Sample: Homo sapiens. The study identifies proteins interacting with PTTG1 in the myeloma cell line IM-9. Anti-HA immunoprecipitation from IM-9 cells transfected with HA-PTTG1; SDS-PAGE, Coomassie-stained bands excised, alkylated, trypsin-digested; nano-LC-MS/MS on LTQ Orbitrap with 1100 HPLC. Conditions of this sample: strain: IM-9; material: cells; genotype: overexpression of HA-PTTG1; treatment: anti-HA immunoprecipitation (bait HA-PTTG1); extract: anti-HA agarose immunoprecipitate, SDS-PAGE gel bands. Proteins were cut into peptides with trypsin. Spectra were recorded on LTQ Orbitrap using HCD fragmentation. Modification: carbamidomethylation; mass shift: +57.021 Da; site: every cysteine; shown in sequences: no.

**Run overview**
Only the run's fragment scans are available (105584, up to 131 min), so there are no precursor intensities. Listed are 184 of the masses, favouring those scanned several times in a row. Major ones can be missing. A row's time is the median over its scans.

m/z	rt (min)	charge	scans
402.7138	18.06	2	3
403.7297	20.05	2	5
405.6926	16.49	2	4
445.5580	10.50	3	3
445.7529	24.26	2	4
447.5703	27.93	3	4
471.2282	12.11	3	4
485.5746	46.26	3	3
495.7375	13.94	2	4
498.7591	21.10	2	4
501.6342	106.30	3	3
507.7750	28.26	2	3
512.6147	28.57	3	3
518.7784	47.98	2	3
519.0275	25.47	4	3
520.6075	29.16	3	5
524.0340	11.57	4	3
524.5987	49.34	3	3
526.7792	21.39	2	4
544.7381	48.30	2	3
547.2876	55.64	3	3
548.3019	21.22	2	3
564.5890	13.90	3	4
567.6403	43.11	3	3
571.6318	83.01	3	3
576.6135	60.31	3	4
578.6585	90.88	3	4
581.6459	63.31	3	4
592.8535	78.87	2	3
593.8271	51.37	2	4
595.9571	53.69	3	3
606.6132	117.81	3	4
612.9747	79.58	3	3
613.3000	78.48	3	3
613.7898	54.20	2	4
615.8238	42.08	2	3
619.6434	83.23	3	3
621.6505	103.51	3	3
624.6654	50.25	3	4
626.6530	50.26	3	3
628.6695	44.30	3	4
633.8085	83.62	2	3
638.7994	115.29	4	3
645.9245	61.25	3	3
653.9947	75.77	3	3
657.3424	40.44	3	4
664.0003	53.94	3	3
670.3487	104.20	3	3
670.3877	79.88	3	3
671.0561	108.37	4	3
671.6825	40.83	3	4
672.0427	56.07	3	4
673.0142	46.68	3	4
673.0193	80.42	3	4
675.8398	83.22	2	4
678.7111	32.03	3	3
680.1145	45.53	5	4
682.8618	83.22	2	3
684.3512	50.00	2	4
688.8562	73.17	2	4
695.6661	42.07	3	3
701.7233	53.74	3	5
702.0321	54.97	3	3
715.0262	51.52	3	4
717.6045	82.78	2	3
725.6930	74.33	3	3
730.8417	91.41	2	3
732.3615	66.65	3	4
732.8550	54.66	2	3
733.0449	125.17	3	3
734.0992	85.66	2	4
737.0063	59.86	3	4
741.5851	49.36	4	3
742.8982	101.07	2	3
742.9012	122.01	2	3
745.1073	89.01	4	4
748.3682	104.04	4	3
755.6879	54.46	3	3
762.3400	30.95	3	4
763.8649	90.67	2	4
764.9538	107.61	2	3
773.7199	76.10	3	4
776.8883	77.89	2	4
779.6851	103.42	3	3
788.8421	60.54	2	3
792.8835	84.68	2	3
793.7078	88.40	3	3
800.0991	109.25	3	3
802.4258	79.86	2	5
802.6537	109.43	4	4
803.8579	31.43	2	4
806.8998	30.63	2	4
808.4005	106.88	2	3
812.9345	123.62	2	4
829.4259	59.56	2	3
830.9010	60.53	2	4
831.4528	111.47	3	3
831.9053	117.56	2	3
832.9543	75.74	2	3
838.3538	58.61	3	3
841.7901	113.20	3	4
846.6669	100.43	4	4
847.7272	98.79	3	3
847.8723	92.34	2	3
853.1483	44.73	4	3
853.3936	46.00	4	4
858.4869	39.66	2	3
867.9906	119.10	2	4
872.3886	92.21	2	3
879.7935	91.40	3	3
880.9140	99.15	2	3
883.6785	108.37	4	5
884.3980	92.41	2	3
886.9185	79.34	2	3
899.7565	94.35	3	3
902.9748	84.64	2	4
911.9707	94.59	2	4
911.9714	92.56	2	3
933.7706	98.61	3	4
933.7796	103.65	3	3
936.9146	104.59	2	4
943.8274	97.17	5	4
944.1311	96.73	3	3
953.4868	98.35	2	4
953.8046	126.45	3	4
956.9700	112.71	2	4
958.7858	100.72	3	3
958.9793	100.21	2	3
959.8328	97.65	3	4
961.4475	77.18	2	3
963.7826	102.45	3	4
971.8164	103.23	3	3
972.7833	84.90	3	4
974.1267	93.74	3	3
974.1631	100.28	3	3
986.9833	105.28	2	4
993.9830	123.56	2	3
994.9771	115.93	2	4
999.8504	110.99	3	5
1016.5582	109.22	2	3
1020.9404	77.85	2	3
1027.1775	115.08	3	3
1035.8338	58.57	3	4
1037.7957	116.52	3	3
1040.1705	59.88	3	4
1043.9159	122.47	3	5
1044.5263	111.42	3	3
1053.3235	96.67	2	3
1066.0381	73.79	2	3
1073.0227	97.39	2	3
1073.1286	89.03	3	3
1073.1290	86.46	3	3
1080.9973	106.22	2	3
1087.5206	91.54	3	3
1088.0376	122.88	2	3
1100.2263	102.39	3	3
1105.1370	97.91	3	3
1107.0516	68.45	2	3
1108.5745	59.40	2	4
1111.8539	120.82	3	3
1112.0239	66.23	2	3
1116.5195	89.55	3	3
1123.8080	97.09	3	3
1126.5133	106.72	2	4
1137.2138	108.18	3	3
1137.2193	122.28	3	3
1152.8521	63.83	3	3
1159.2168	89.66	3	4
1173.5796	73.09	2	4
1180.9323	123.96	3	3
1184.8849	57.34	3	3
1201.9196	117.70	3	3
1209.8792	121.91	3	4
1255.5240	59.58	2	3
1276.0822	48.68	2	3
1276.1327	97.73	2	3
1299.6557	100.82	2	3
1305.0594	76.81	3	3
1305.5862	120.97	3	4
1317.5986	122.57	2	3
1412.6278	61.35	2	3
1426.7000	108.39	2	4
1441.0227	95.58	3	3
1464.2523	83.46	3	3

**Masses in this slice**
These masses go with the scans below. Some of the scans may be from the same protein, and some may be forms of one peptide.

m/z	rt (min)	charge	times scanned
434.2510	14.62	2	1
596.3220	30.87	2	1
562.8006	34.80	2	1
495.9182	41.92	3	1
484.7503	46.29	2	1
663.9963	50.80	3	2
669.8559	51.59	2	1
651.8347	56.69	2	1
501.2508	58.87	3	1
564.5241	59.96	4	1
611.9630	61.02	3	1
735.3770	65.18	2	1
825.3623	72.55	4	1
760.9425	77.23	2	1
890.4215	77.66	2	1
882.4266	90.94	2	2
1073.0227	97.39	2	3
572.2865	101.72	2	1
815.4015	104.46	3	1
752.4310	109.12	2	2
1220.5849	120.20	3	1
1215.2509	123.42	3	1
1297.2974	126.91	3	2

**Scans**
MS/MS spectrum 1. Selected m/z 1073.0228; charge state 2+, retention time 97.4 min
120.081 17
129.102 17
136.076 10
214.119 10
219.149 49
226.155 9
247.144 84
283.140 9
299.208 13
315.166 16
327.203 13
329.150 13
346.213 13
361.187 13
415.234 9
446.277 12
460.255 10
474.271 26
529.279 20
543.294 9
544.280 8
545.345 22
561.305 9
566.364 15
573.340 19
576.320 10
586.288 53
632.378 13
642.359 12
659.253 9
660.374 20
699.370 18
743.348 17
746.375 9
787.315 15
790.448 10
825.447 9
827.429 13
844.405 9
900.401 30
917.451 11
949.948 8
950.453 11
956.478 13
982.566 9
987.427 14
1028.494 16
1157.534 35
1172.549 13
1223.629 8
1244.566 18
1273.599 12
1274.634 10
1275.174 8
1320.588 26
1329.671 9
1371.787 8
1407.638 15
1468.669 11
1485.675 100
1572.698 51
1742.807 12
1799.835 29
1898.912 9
Peak labels:
y2 329.150
y4 586.288
y5 699.370
y6 827.429
y7 956.478
y9 1172.549
y10 1273.599
y12 1485.675
y12(2+) 743.348
y13 1572.698
y15 1742.807
y16 1799.835
y17 1898.912
y17(2+) 949.948
b2 247.144
b3 346.213
b5 460.255
b6 573.340
b7 660.374
y12-17 1468.669
b7-18 642.359
a2 219.149
a6 545.345
a7 632.378
internal VGG 214.119
internal GGLS 315.166
internal VGGL 327.203
internal FVGG 361.187
internal PDTSEE 659.253
imm. F 120.081
imm. Y 136.076
y17(2+) iso1 950.453
Likeliest peptide: VFVGGLSPDTSEEQIKEYF, probability 99%
From: Heterogeneous nuclear ribonucleoprotein D-like (HNRNPDL, O14979)

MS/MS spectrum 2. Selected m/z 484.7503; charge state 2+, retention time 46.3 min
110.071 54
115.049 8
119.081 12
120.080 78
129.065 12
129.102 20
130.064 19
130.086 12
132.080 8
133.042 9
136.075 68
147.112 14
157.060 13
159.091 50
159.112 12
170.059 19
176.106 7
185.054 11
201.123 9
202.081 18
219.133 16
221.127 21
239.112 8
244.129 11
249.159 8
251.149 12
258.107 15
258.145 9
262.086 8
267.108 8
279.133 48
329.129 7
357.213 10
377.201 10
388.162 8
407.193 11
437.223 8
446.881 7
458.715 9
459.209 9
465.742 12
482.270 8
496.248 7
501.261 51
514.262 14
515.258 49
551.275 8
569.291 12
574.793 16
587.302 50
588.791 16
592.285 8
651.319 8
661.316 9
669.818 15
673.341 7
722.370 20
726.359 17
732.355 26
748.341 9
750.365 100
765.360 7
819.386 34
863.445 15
Peak labels:
y2 219.133
b2 244.129
b3 357.213
b5 587.302
b6 750.365
b7 863.445
y2-18 201.123
b5-18 569.291
b6-18 732.355
a6 722.370
internal DLTE 459.209
imm. Y 136.075
Likeliest peptide: KDLTEYLS, probability 95%
From: Heterogeneous nuclear ribonucleoprotein D-like (HNRNPDL, O14979)

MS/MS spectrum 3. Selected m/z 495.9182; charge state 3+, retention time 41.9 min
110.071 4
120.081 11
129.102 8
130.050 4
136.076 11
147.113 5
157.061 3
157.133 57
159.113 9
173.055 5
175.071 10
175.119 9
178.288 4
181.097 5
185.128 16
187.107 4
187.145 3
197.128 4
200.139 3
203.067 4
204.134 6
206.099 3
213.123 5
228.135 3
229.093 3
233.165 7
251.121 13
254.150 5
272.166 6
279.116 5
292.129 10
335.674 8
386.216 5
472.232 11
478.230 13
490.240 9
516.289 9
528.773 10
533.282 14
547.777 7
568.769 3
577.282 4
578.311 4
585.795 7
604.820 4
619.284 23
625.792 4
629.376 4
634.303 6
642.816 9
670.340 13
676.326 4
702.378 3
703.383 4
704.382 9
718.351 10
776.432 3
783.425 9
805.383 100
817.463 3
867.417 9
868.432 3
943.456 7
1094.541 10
Peak labels:
y1 147.113
y5 578.311
y7 867.417
y10 1094.541
y10(2+) 547.777
b2 279.116
y1-18 129.102
a2 251.121
parent-17(3+) 490.240
imm. F 120.081
Likeliest peptide: MFIGGLSW[Oxidation]DTSKK, probability 40%
From: Heterogeneous nuclear ribonucleoprotein D-like (HNRNPDL, O14979), if the peptide is right

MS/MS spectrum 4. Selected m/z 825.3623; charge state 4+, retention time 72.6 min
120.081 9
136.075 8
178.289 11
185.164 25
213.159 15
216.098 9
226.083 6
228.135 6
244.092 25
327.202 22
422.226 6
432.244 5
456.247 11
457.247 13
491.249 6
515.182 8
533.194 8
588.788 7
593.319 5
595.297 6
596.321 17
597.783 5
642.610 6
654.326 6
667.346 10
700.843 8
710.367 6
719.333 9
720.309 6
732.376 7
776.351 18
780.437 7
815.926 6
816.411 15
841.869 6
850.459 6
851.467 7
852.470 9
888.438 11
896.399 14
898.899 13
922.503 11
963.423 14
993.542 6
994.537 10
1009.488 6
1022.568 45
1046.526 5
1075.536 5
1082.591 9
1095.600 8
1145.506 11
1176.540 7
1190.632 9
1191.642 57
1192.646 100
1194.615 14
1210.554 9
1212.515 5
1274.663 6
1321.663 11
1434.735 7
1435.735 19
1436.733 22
Peak labels:
y5 491.249
y8 896.399
y9 1009.488
y11 1210.554
b3 422.226
b10 1075.536
b11(2+) 588.788
b14(2+) 776.351
b15(2+) 841.869
b16(2+) 898.899
b17(2+) 963.423
b17(3+) 642.610
imm. F 120.081
imm. Y 136.075
Likeliest peptide: RQHPPADSSVTMEDMNEYSNIEEFAEGSK, probability 90%
From: Heterogeneous nuclear ribonucleoprotein D-like (HNRNPDL, O14979)

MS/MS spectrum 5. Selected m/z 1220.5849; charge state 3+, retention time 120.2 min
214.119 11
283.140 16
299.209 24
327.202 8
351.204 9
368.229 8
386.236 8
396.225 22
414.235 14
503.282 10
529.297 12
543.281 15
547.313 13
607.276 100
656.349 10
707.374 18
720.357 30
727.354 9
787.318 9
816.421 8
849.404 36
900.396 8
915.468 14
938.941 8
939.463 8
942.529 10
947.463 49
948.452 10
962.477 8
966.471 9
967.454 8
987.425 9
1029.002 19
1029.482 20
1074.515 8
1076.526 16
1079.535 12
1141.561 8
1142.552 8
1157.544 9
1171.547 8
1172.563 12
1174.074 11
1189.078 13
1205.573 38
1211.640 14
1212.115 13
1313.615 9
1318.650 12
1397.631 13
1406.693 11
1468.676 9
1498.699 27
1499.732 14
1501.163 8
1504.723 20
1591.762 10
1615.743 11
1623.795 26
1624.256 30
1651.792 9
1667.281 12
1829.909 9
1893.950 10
Peak labels:
y5 607.276
y6 720.357
y7 849.404
y8 962.477
y9 1076.526
y10 1205.573
y11 1318.650
y13 1504.723
y14 1651.792
y20(2+) 1174.074
y29(2+) 1667.281
b3 214.119
b4 327.202
b5 414.235
b8 727.354
b13 1313.615
b22(2+) 1171.547
y5-64 543.281
b5-18 396.225
a4 299.209
Likeliest peptide: VGGLSPDTSEEQIKEYFGAFGEIENIELPM[Oxidation]DTK, probability 85%
From: Heterogeneous nuclear ribonucleoprotein D-like (HNRNPDL, O14979)

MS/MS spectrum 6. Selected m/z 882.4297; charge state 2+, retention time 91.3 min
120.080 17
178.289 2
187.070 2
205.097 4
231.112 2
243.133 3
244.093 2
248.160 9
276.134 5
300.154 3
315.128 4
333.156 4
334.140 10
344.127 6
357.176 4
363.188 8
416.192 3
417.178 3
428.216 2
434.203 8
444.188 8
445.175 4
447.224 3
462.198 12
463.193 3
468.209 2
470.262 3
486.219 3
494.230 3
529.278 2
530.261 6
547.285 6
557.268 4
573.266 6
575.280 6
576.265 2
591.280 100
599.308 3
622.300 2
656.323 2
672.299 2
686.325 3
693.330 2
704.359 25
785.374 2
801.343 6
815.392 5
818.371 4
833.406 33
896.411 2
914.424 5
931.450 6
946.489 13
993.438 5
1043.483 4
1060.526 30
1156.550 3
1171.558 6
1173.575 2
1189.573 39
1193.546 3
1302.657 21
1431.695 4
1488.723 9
Peak labels:
y2 248.160
y3 363.188
y4 494.230
y5 591.280
y6 704.359
y7 833.406
y8 946.489
y9 1060.526
y10 1189.573
y11 1302.657
y12 1431.695
y13 1488.723
b3 276.134
b4 333.156
b5 462.198
b6 575.280
b8 818.371
b9 931.450
b11 1173.575
y5-18 573.266
y7-18 815.392
y10-18 1171.558
b5-18 444.188
b6-18 557.268
b8-17 801.343
b9-17 914.424
b11-17 1156.550
a5 434.203
a6 547.285
internal GE 187.070
internal FG 205.097
internal EI 243.133
internal EN 244.093
internal GEI 300.154
internal FGE 334.140
internal PMD 344.127
internal IEN 357.176
internal PMDT 445.175
internal FGEI 447.224
internal IENI 470.262
internal EIEN 486.219
imm. F 120.080
Likeliest peptide: GAFGEIENIELPMDTK, probability 99%
From: Heterogeneous nuclear ribonucleoprotein D-like (HNRNPDL, O14979)

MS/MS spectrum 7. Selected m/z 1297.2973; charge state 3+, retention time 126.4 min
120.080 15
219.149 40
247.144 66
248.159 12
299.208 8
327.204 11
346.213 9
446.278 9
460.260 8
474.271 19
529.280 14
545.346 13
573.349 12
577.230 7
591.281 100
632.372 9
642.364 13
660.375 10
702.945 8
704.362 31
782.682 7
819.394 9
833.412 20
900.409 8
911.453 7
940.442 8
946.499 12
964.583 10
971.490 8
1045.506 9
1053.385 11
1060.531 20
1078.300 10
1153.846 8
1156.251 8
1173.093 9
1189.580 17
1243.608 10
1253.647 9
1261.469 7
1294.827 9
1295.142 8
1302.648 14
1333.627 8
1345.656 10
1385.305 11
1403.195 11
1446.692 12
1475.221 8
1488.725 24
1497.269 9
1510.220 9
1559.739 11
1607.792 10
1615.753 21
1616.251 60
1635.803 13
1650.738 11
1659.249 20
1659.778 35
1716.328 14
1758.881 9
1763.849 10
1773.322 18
Compared with scan 1, this peptide measures about 1744.84 Da heavier. The peaks in common include scan 1's b2, b3, b5, b6 and b7. Moved by the same mass, divided by the ion's charge: that scan's y12(2+) to 1615.753 (y28(2+) here).
Peak labels:
y2 248.159
y5 591.281
y6 704.362
y7 833.412
y8 946.499
y11 1302.648
y13 1488.725
y14 1635.803
y16 1763.849
y28(2+) 1615.753
y29(2+) 1659.249
b2 247.144
b3 346.213
b5 460.260
b6 573.349
b7 660.375
b11 1060.531
b12 1189.580
b14 1446.692
b15 1559.739
y29-17(2+) 1650.738
b7-18 642.364
a2 219.149
a6 545.346
internal VGGL 327.204
imm. F 120.080
y28(2+) iso1 1616.251
Likeliest peptide: VFVGGLSPDTSEEQIKEYFGAFGEIENIELPMDTK, probability 99%
From: Heterogeneous nuclear ribonucleoprotein D-like (HNRNPDL, O14979)

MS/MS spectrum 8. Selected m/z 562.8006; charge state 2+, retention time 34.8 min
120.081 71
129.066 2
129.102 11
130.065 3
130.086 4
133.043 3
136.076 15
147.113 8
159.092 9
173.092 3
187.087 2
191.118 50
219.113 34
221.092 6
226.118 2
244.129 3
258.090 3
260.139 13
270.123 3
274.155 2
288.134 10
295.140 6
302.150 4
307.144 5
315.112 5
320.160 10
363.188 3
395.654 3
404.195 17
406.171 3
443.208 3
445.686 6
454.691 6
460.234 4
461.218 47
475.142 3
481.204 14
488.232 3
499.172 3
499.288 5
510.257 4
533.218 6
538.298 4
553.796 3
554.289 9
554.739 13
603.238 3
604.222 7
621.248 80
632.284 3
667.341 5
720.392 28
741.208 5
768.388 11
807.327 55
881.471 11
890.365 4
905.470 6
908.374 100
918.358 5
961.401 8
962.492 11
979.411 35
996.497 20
Peak labels:
y4 538.298
y5 667.341
y6 768.388
y7 881.471
y8 996.497
b2 244.129
b2-18 226.118
parent-18(2+) 553.796
parent-17(2+) 554.289
imm. Y 136.076
Likeliest peptide: KDLTEYLSR, probability 90%
From: Heterogeneous nuclear ribonucleoprotein D-like (HNRNPDL, O14979)

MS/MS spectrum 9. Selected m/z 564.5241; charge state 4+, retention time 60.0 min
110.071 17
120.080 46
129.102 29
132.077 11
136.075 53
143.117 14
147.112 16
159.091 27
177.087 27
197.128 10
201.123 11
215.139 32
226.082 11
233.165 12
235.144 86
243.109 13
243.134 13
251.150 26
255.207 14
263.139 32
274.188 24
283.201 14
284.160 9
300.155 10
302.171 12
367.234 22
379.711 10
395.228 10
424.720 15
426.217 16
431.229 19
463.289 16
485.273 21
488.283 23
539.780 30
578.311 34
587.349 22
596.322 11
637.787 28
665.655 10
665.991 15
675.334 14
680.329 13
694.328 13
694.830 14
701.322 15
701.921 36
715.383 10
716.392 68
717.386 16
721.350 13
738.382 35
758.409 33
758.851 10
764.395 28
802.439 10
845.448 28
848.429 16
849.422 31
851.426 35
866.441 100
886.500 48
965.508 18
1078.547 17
Peak labels:
y1 147.112
y4 463.289
y5 578.311
y6 764.395
y7 851.426
y7(2+) 426.217
y10 1078.547
y10(2+) 539.780
y11(2+) 596.322
b2 243.109
y1-18 129.102
b2-17 226.082
imm. F 120.080
imm. W 159.091
Likeliest peptide: NQQDDGKMFIGGLSWDTSKK, probability 90%
From: Heterogeneous nuclear ribonucleoprotein D-like (HNRNPDL, O14979)

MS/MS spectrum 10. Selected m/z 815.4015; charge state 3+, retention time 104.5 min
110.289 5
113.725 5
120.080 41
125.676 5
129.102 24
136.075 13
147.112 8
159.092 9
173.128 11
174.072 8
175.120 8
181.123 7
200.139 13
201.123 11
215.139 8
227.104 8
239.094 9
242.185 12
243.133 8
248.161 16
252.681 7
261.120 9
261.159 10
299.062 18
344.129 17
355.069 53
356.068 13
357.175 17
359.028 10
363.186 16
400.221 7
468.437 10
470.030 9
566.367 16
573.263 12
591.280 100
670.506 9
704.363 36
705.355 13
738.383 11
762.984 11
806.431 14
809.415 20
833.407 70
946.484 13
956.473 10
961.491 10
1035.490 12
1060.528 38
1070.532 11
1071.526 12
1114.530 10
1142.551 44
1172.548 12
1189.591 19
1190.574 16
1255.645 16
Relative to scan 6, the neutral mass is about 680.34 Da heavier. The peaks in common include that scan's y2, y3, y5, y6, y7, y8, y9 and y10. Moved by the same mass: scan 6's b3 to 956.473 (b8 here), b5 to 1142.551 (b10 here), b6 to 1255.645 (b11 here).
Peak labels:
y1 147.112
y2 248.161
y3 363.186
y5 591.280
y6 704.363
y7 833.407
y8 946.484
y9 1060.528
y10 1189.591
b2 242.185
b6 738.383
b7 809.415
b8 956.473
b10 1142.551
b11 1255.645
y1-18 129.102
y5-18 573.263
y10-17 1172.548
internal EI-28 215.139
internal EI 243.133
internal PMD 344.129
internal IEN 357.175
imm. F 120.080
imm. Y 136.075
Likeliest peptide: IKEYFGAFGEIENIELPMDTK, probability 90%
From: Heterogeneous nuclear ribonucleoprotein D-like (HNRNPDL, O14979)

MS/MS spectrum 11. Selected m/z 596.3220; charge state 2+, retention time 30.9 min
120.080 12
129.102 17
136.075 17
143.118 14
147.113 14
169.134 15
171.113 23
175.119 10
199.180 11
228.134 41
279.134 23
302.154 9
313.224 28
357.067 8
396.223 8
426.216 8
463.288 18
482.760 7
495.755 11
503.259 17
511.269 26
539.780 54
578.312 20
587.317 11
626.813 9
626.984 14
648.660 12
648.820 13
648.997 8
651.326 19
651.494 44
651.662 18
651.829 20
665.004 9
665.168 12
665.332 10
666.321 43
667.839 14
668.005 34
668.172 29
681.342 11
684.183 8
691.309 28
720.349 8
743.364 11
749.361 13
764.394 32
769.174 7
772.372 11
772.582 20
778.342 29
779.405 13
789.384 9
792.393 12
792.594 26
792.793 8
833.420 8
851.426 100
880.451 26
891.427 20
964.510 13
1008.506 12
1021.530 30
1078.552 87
Relative to scan 9, this peptide measures about 1063.44 Da lighter. Recurring here: scan 9's y1, y4, y5, y6, y7, y7(2+), y10 and y10(2+).
Peak labels:
y1 147.113
y4 463.288
y5 578.312
y6 764.394
y7 851.426
y7(2+) 426.216
y8 964.510
y8(2+) 482.760
y9 1021.530
y9(2+) 511.269
y10 1078.552
y10(2+) 539.780
b2 171.113
b3 228.134
y1-18 129.102
y7-18 833.420
a2 143.118
parent-18(2+) 587.317
Likeliest peptide: IGGLSWDTSKK, probability 99%
From: Heterogeneous nuclear ribonucleoprotein D-like (HNRNPDL, O14979)

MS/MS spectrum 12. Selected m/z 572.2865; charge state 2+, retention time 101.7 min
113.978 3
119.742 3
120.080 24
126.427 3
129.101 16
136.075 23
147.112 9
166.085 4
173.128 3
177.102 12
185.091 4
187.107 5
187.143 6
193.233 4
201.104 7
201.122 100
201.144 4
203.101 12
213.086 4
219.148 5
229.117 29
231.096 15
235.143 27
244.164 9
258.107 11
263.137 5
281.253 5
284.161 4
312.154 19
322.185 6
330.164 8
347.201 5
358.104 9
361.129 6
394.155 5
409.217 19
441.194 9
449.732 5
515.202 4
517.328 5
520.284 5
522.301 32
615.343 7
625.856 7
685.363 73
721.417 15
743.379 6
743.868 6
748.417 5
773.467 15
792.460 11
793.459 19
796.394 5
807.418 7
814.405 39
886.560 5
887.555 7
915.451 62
Peak labels:
y1 166.085
y2 322.185
y3 409.217
y4 522.301
y5 685.363
y6 814.405
y7 915.451
b2 229.117
b3 330.164
y6-18 796.394
b3-18 312.154
b4-18 441.194
a2 201.122
internal TE-28 203.101
internal TE-18 213.086
internal TE 231.096
internal TEY 394.155
internal YLSR 520.284
imm. F 120.080
imm. Y 136.075
Likeliest peptide: DLTEYLSRF, probability 99%
From: Heterogeneous nuclear ribonucleoprotein D-like (HNRNPDL, O14979)

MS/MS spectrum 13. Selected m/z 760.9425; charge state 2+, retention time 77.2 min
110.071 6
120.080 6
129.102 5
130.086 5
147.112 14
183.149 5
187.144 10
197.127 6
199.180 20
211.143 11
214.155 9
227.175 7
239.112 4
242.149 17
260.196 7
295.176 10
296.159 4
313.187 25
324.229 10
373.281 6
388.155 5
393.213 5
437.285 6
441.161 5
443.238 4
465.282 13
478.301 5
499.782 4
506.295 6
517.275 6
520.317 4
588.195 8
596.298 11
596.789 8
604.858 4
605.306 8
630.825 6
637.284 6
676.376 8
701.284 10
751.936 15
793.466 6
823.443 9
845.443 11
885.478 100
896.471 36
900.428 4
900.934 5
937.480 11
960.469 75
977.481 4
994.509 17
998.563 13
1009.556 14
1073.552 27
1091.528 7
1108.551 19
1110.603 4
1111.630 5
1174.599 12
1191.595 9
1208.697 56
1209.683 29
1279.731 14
Peak labels:
y5 517.275
y9 885.478
y9(2+) 443.238
y10 998.563
y10(2+) 499.782
y11 1111.630
y12 1208.697
y12(2+) 604.858
y13 1279.731
b2 242.149
b3 313.187
b3-18 295.176
b3-17 296.159
b4-17 393.213
b5-17 506.295
a2 214.155
parent-18(2+) 751.936
internal PLL 324.229
Likeliest peptide: QLAPLLPSLAPSSAR, probability 90%
From: Heterogeneous nuclear ribonucleoprotein D-like (HNRNPDL, O14979)

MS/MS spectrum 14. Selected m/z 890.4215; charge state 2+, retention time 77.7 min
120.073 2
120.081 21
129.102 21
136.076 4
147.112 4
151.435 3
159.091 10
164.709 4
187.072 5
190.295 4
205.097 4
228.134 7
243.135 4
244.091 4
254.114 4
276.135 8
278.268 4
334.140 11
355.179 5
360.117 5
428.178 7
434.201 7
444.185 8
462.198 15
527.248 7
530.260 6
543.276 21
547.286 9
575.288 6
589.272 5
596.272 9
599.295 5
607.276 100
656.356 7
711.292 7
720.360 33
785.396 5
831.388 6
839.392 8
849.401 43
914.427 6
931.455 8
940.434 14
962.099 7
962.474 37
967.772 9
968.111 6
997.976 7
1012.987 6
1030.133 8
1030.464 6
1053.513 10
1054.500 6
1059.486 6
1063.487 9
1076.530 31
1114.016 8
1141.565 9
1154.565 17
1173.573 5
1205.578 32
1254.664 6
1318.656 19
Compared with scan 6, this peptide measures about 15.98 Da heavier. The peaks in common include scan 6's b3, b5, b6, b9 and b11. Moved by the same mass: scan 6's y5 to 607.276, y6 to 720.360, y7 to 849.401, y9 to 1076.530, y10 to 1205.578.
Peak labels:
y1 147.112
y5 607.276
y6 720.360
y7 849.401
y9 1076.530
y10 1205.578
y11 1318.656
b3 276.135
b5 462.198
b6 575.288
b9 931.455
b11 1173.573
y1-18 129.102
y5-64 543.276
y5-18 589.272
y7-18 831.388
y9-17(2+) 530.260
y11-64 1254.664
b5-18 444.185
b9-17 914.427
a5 434.201
a6 547.286
internal GE 187.072
internal FG 205.097
internal NI 228.134
internal EI 243.135
internal EN 244.091
internal FGE 334.140
imm. F 120.081
Likeliest peptide: GAFGEIENIELPM[Oxidation]DTK, probability 85%
From: Heterogeneous nuclear ribonucleoprotein D-like (HNRNPDL, O14979)

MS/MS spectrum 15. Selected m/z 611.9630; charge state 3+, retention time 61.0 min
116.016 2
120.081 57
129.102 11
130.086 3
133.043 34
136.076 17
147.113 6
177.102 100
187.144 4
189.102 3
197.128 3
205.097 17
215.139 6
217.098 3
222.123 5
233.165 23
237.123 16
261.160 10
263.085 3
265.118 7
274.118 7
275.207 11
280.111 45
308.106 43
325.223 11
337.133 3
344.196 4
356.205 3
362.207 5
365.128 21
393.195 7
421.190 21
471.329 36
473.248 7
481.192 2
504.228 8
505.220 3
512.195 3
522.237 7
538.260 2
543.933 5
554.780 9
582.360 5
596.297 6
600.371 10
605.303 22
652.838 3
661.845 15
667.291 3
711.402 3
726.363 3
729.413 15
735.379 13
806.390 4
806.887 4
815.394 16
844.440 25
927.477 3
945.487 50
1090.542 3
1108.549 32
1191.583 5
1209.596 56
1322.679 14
Peak labels:
y1 147.113
y2 275.207
y4 471.329
y5 600.371
y6 729.413
y7 844.440
y8 945.487
y8(2+) 473.248
y9 1108.549
y9(2+) 554.780
y10 1209.596
y10(2+) 605.303
y11 1322.679
y11(2+) 661.845
y12(2+) 735.379
y13(2+) 815.394
y13(3+) 543.933
b2 205.097
b3 365.128
b4 512.195
y1-18 129.102
y1-17 130.086
y5-18 582.360
y6-18 711.402
y6-18(2+) 356.205
y8-18 927.477
y9-18 1090.542
y10-18 1191.583
y10-18(2+) 596.297
y11-18(2+) 652.838
y13-18(2+) 806.390
y13-17(2+) 806.887
a2 177.102
a3 337.133
internal IT-28 187.144
internal PV 197.128
internal IT 215.139
internal FI-28 233.165
internal TY-28 237.123
internal FI 261.160
internal TY 265.118
internal FC-28 280.111
internal FC 308.106
internal PVK 325.223
internal FIT-18 344.196
internal FIT 362.207
internal CFI 421.190
internal TYTD 481.192
internal CFIT 522.237
imm. F 120.081
imm. C(cam) 133.043
imm. Y 136.076
Likeliest peptide: GFCFITYTDEEPVKK, probability 99%
From: Heterogeneous nuclear ribonucleoprotein D-like (HNRNPDL, O14979)

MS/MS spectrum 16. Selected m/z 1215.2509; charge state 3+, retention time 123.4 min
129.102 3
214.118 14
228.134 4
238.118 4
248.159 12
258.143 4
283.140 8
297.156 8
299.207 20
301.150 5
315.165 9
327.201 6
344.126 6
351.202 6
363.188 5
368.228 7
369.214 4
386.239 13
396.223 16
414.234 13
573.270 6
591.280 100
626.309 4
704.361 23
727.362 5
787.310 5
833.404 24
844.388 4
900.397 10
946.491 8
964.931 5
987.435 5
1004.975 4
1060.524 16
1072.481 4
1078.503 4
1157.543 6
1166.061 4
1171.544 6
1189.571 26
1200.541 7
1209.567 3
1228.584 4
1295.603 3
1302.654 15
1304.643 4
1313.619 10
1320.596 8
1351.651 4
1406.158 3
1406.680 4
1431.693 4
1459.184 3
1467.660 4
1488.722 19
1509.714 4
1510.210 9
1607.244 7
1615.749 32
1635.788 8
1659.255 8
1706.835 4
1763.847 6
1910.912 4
Compared with scan 5, the neutral mass is about 16.00 Da lighter. Recurring here: scan 5's b3, b4, b5, b8, b13 and b22(2+). Moved by the same mass: scan 5's y5 to 591.280, y6 to 704.361, y7 to 833.404, y8 to 946.491, y9 to 1060.524.
Peak labels:
y2 248.159
y3 363.188
y5 591.280
y6 704.361
y7 833.404
y8 946.491
y9 1060.524
y10 1189.571
y11 1302.654
y12 1431.693
y13 1488.722
y14 1635.788
y15 1706.835
y16 1763.847
y17 1910.912
y20(2+) 1166.061
y25(2+) 1459.184
y26(2+) 1509.714
y28(2+) 1615.749
y29(2+) 1659.255
b3 214.118
b4 327.201
b5 414.234
b7 626.309
b8 727.362
b11 1072.481
b12 1200.541
b13 1313.619
b19(2+) 1004.975
b20(2+) 1078.503
b22(2+) 1171.544
b26(2+) 1406.158
y5-18 573.270
y20-17(2+) 1157.543
y24-18(2+) 1406.680
y28-17(2+) 1607.244
b5-18 396.223
b13-18 1295.603
a2 129.102
a4 299.207
a5 386.239
parent-17(3+) 1209.567
internal NI 228.134
internal KE 258.143
internal GGLS 315.165
internal PMD 344.126
y26(2+) iso1 1510.210
Likeliest peptide: VGGLSPDTSEEQIKEYFGAFGEIENIELPMDTK, probability 99%
From: Heterogeneous nuclear ribonucleoprotein D-like (HNRNPDL, O14979)

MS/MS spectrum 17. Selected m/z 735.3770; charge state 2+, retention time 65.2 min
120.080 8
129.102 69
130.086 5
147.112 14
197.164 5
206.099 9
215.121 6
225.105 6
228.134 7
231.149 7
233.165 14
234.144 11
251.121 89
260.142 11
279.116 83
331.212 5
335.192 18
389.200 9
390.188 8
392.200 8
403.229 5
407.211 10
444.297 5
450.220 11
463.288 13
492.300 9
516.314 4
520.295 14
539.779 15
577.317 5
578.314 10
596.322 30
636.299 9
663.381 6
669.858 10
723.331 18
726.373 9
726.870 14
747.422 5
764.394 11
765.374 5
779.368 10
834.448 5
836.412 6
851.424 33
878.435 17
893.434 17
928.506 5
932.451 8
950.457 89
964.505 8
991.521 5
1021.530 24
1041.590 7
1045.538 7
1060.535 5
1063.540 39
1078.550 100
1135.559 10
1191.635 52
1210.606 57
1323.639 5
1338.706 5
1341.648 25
Compared with scan 11, this peptide measures about 278.11 Da heavier. Shared peaks include scan 11's y4, y5, y6, y7, y8, y9, y10 and y10(2+).
Peak labels:
y1 147.112
y4 463.288
y5 578.314
y6 764.394
y7 851.424
y8 964.505
y9 1021.530
y10 1078.550
y10(2+) 539.779
y11 1191.635
y11(2+) 596.322
y12 1338.706
y12(2+) 669.858
b2 279.116
b3 392.200
b12 1323.639
y1-18 129.102
y1-17 130.086
y10-18 1060.535
a2 251.121
parent-18(2+) 726.373
internal IGG 228.134
imm. F 120.080
parent-18(2+) iso1 726.870
Likeliest peptide: MFIGGLSWDTSKK, probability 99%
From: Heterogeneous nuclear ribonucleoprotein D-like (HNRNPDL, O14979)

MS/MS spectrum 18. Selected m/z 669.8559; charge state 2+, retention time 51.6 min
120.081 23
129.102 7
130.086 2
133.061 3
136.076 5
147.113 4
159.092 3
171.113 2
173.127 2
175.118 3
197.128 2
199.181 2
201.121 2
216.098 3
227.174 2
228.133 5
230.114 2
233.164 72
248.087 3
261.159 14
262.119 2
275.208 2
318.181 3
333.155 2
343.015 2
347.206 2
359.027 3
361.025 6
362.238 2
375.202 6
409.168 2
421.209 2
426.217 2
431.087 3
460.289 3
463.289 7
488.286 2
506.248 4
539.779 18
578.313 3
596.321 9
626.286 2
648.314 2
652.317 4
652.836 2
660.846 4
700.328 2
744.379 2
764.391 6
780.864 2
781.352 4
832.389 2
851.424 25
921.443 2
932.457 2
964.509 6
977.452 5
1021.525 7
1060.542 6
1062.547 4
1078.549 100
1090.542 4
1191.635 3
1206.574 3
Relative to scan 17, this peptide measures about 131.04 Da lighter. Shared peaks include scan 17's y6, y7, y8, y9, y10, y10(2+), y11 and y11(2+). Shifted by that mass: that scan's b3 to 261.159 (b2 here).
Peak labels:
y1 147.113
y2 275.208
y3 362.238
y4 463.289
y5 578.313
y6 764.391
y7 851.424
y7(2+) 426.217
y8 964.509
y9 1021.525
y10 1078.549
y10(2+) 539.779
y11 1191.635
y11(2+) 596.321
b2 261.159
b3 318.181
b4 375.202
b5 488.286
y1-18 129.102
y1-17 130.086
y10-18 1060.542
a2 233.164
a4 347.206
a5 460.289
parent-18(2+) 660.846
internal IG 171.113
internal LS-28 173.127
internal LS 201.121
internal IGG 228.133
imm. F 120.081
imm. W 159.092
Likeliest peptide: FIGGLSWDTSKK, probability 99%
From: Heterogeneous nuclear ribonucleoprotein D-like (HNRNPDL, O14979)

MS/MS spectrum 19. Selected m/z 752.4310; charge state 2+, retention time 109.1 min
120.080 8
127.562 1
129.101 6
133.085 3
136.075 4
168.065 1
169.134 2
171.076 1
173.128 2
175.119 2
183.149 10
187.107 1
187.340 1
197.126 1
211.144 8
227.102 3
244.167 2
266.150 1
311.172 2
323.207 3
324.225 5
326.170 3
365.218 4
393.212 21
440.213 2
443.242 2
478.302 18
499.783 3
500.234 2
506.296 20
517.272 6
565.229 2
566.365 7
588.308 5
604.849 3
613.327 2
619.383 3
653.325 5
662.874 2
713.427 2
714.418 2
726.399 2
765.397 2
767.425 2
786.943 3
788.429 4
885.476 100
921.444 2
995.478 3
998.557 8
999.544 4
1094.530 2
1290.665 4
Compared with scan 13, this peptide measures about 17.02 Da lighter. Recurring here: scan 13's y5, y9, y9(2+), y10, y10(2+) and y12(2+).
Peak labels:
y1 175.119
y5 517.272
y6 588.308
y8 788.429
y9 885.476
y9(2+) 443.242
y10 998.557
y10(2+) 499.783
y12(2+) 604.849
b4 393.212
b5 506.296
b6 619.383
a2 197.126
a4 365.218
a5 478.302
internal PL-28 183.149
internal PL 211.144
internal PLL 324.225
Likeliest peptide: [Gln->pyro-Glu]-QLAPLLPSLAPSSAR, probability 99%
From: Heterogeneous nuclear ribonucleoprotein D-like (HNRNPDL, O14979)

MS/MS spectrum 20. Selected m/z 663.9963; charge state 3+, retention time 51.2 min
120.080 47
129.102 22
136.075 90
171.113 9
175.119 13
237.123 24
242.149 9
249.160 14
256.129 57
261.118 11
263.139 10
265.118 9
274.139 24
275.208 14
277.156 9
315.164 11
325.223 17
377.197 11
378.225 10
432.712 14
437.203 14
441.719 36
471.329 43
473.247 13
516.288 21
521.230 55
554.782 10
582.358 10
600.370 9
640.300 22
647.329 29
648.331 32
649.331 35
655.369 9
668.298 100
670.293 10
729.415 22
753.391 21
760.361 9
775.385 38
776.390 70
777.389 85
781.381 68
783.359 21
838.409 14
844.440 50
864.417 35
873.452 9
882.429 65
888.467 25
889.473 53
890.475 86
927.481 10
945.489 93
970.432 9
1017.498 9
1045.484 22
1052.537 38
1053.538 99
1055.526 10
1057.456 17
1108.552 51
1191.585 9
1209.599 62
Against scan 15, this peptide measures about 156.10 Da heavier. Recurring here: scan 15's y5, y6, y7, y8, y8(2+), y9, y9(2+) and y10. Moved by the same mass: scan 15's b3 to 521.230 (b4 here), b4 to 668.298 (b5 here).
Peak labels:
y2 275.208
y4 471.329
y5 600.370
y6 729.415
y7 844.440
y8 945.489
y8(2+) 473.247
y9 1108.552
y9(2+) 554.782
y10 1209.599
b4 521.230
b4(2+) 261.118
b5 668.298
b6 781.381
b7 882.429
b7(2+) 441.719
b8 1045.484
y1-18 129.102
y5-18 582.358
y8-18 927.481
y10-18 1191.585
b7-18 864.417
b7-18(2+) 432.712
a5 640.300
a6 753.391
a8 1017.498
internal TY-28 237.123
internal TY 265.118
internal PVK 325.223
imm. F 120.080
imm. Y 136.075
Likeliest peptide: RGFCFITYTDEEPVKK, probability 99%
From: Heterogeneous nuclear ribonucleoprotein D-like (HNRNPDL, O14979)
Probably co-isolated: SSVYLQMNNLR (2+), giving y1 175.119, b3 274.139, b4 437.203, y4 516.288, y5 647.329, y6 775.385, y7 888.467

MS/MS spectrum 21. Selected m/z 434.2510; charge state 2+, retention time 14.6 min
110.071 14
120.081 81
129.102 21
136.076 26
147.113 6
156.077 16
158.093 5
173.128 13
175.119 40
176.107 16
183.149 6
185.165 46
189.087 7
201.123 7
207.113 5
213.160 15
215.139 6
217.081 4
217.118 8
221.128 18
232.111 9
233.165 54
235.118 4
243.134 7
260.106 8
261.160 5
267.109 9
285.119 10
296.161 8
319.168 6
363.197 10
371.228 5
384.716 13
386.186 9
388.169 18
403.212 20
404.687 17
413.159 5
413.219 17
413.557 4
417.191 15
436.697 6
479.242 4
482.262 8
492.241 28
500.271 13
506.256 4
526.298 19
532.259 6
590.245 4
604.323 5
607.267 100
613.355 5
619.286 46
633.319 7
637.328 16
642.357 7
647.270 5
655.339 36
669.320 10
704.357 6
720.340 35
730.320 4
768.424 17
Peak labels:
y1 156.077
y2 285.119
y4 526.298
y5 655.339
y6 768.424
y6(2+) 384.716
b2 213.160
y2-18 267.109
y5-18 637.328
y5-18(2+) 319.168
a2 185.165
internal ELK 371.228
internal ELKE 500.271
imm. H 110.071
Likeliest peptide: VLELKEH, probability 95%
From: Heterogeneous nuclear ribonucleoprotein D-like (HNRNPDL, O14979)

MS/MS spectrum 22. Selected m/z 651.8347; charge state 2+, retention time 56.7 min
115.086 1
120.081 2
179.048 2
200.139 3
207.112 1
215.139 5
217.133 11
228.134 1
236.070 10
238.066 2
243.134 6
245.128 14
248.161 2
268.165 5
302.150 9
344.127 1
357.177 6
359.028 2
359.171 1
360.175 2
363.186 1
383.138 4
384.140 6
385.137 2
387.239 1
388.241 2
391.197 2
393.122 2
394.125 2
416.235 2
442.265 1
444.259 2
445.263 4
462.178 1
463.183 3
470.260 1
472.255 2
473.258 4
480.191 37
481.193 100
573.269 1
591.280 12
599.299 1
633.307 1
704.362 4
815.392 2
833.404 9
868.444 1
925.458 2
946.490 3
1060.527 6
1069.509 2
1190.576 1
Compared with scan 6, this peptide measures about 461.19 Da lighter. Recurring here: that scan's y2, y3, y5, y6, y7, y8 and y9. Moved by the same mass: scan 6's b8 to 357.177 (b3 here), b9 to 470.260 (b4 here).
Peak labels:
y2 248.161
y3 363.186
y5 591.280
y6 704.362
y7 833.404
y8 946.490
y9 1060.527
b2 243.134
b3 357.177
b4 470.260
b5 599.299
y5-18 573.269
y7-18 815.392
a2 215.139
a4 442.265
Likeliest peptide: IENIELPMDTK, probability 99%
From: Heterogeneous nuclear ribonucleoprotein D-like (HNRNPDL, O14979)

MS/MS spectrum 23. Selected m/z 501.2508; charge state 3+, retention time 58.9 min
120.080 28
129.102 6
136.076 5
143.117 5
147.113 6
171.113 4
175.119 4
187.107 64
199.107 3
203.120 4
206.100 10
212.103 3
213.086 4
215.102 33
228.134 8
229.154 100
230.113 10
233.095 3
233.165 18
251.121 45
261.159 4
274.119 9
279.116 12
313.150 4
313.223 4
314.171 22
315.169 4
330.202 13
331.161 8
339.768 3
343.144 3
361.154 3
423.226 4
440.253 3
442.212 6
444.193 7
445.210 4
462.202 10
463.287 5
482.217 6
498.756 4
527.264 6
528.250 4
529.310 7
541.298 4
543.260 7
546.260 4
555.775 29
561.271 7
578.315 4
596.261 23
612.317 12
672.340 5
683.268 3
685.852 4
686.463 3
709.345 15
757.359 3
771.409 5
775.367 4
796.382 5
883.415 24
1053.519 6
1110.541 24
Against scan 17, this peptide measures about 31.99 Da heavier. Recurring here: scan 17's b2, y1, y4 and y5. Moved by the same mass, divided by the ion's charge: scan 17's y6 to 796.382, y7 to 883.415, y9 to 1053.519, y10 to 1110.541, y10(2+) to 555.775.
Peak labels:
y1 147.113
y4 463.287
y5 578.315
y6 796.382
y7 883.415
y7(2+) 442.212
y8(2+) 498.756
y9 1053.519
y9(2+) 527.264
y10 1110.541
y10(2+) 555.775
y11(2+) 612.317
y12(2+) 685.852
b2 279.116
y1-18 129.102
a2 251.121
internal IGG 228.134
internal GGLS 315.169
imm. F 120.080
Likeliest peptide: MFIGGLSW[Dioxidation]DTSKK, probability 90%
From: Heterogeneous nuclear ribonucleoprotein D-like (HNRNPDL, O14979)

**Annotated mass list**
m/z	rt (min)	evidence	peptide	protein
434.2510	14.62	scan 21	VLELKEH	HNRNPDL
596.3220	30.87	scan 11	IGGLSWDTSKK	HNRNPDL
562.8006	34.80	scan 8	KDLTEYLSR	HNRNPDL
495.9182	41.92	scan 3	MFIGGLSW[Oxidation]DTSKK (only a guess)	HNRNPDL, if the peptide is right
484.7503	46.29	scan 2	KDLTEYLS	HNRNPDL
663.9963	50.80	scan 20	RGFCFITYTDEEPVKK	HNRNPDL
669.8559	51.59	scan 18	FIGGLSWDTSKK	HNRNPDL
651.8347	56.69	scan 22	IENIELPMDTK	HNRNPDL
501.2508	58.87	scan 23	MFIGGLSW[Dioxidation]DTSKK	HNRNPDL
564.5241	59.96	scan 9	NQQDDGKMFIGGLSWDTSKK	HNRNPDL
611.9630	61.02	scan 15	GFCFITYTDEEPVKK	HNRNPDL
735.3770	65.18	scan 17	MFIGGLSWDTSKK	HNRNPDL
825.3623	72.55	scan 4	RQHPPADSSVTMEDMNEYSNIEEFAEGSK	HNRNPDL
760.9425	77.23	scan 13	QLAPLLPSLAPSSAR	HNRNPDL
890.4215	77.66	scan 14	GAFGEIENIELPM[Oxidation]DTK	HNRNPDL
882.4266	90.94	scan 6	GAFGEIENIELPMDTK	HNRNPDL
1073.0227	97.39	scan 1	VFVGGLSPDTSEEQIKEYF	HNRNPDL
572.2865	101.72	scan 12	DLTEYLSRF	HNRNPDL
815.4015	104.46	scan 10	IKEYFGAFGEIENIELPMDTK	HNRNPDL
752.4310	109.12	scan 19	[Gln->pyro-Glu]-QLAPLLPSLAPSSAR	HNRNPDL
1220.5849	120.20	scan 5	VGGLSPDTSEEQIKEYFGAFGEIENIELPM[Oxidation]DTK	HNRNPDL
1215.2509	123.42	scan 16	VGGLSPDTSEEQIKEYFGAFGEIENIELPMDTK	HNRNPDL
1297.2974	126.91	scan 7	VFVGGLSPDTSEEQIKEYFGAFGEIENIELPMDTK	HNRNPDL

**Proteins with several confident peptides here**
- Scans 1, 2, 4, 5, 6, 7, 8, 9, 10, 11, 12, 13, 14, 15, 16, 17, 18, 19, 20, 21, 22 and 23: 18 peptides of Heterogeneous nuclear ribonucleoprotein D-like (HNRNPDL, O14979). These scans cover residues 37-51, 109-137, 143-171, 205-211, 235-269 and 274-289 of its 420 residues. Scan 3 may belong here too.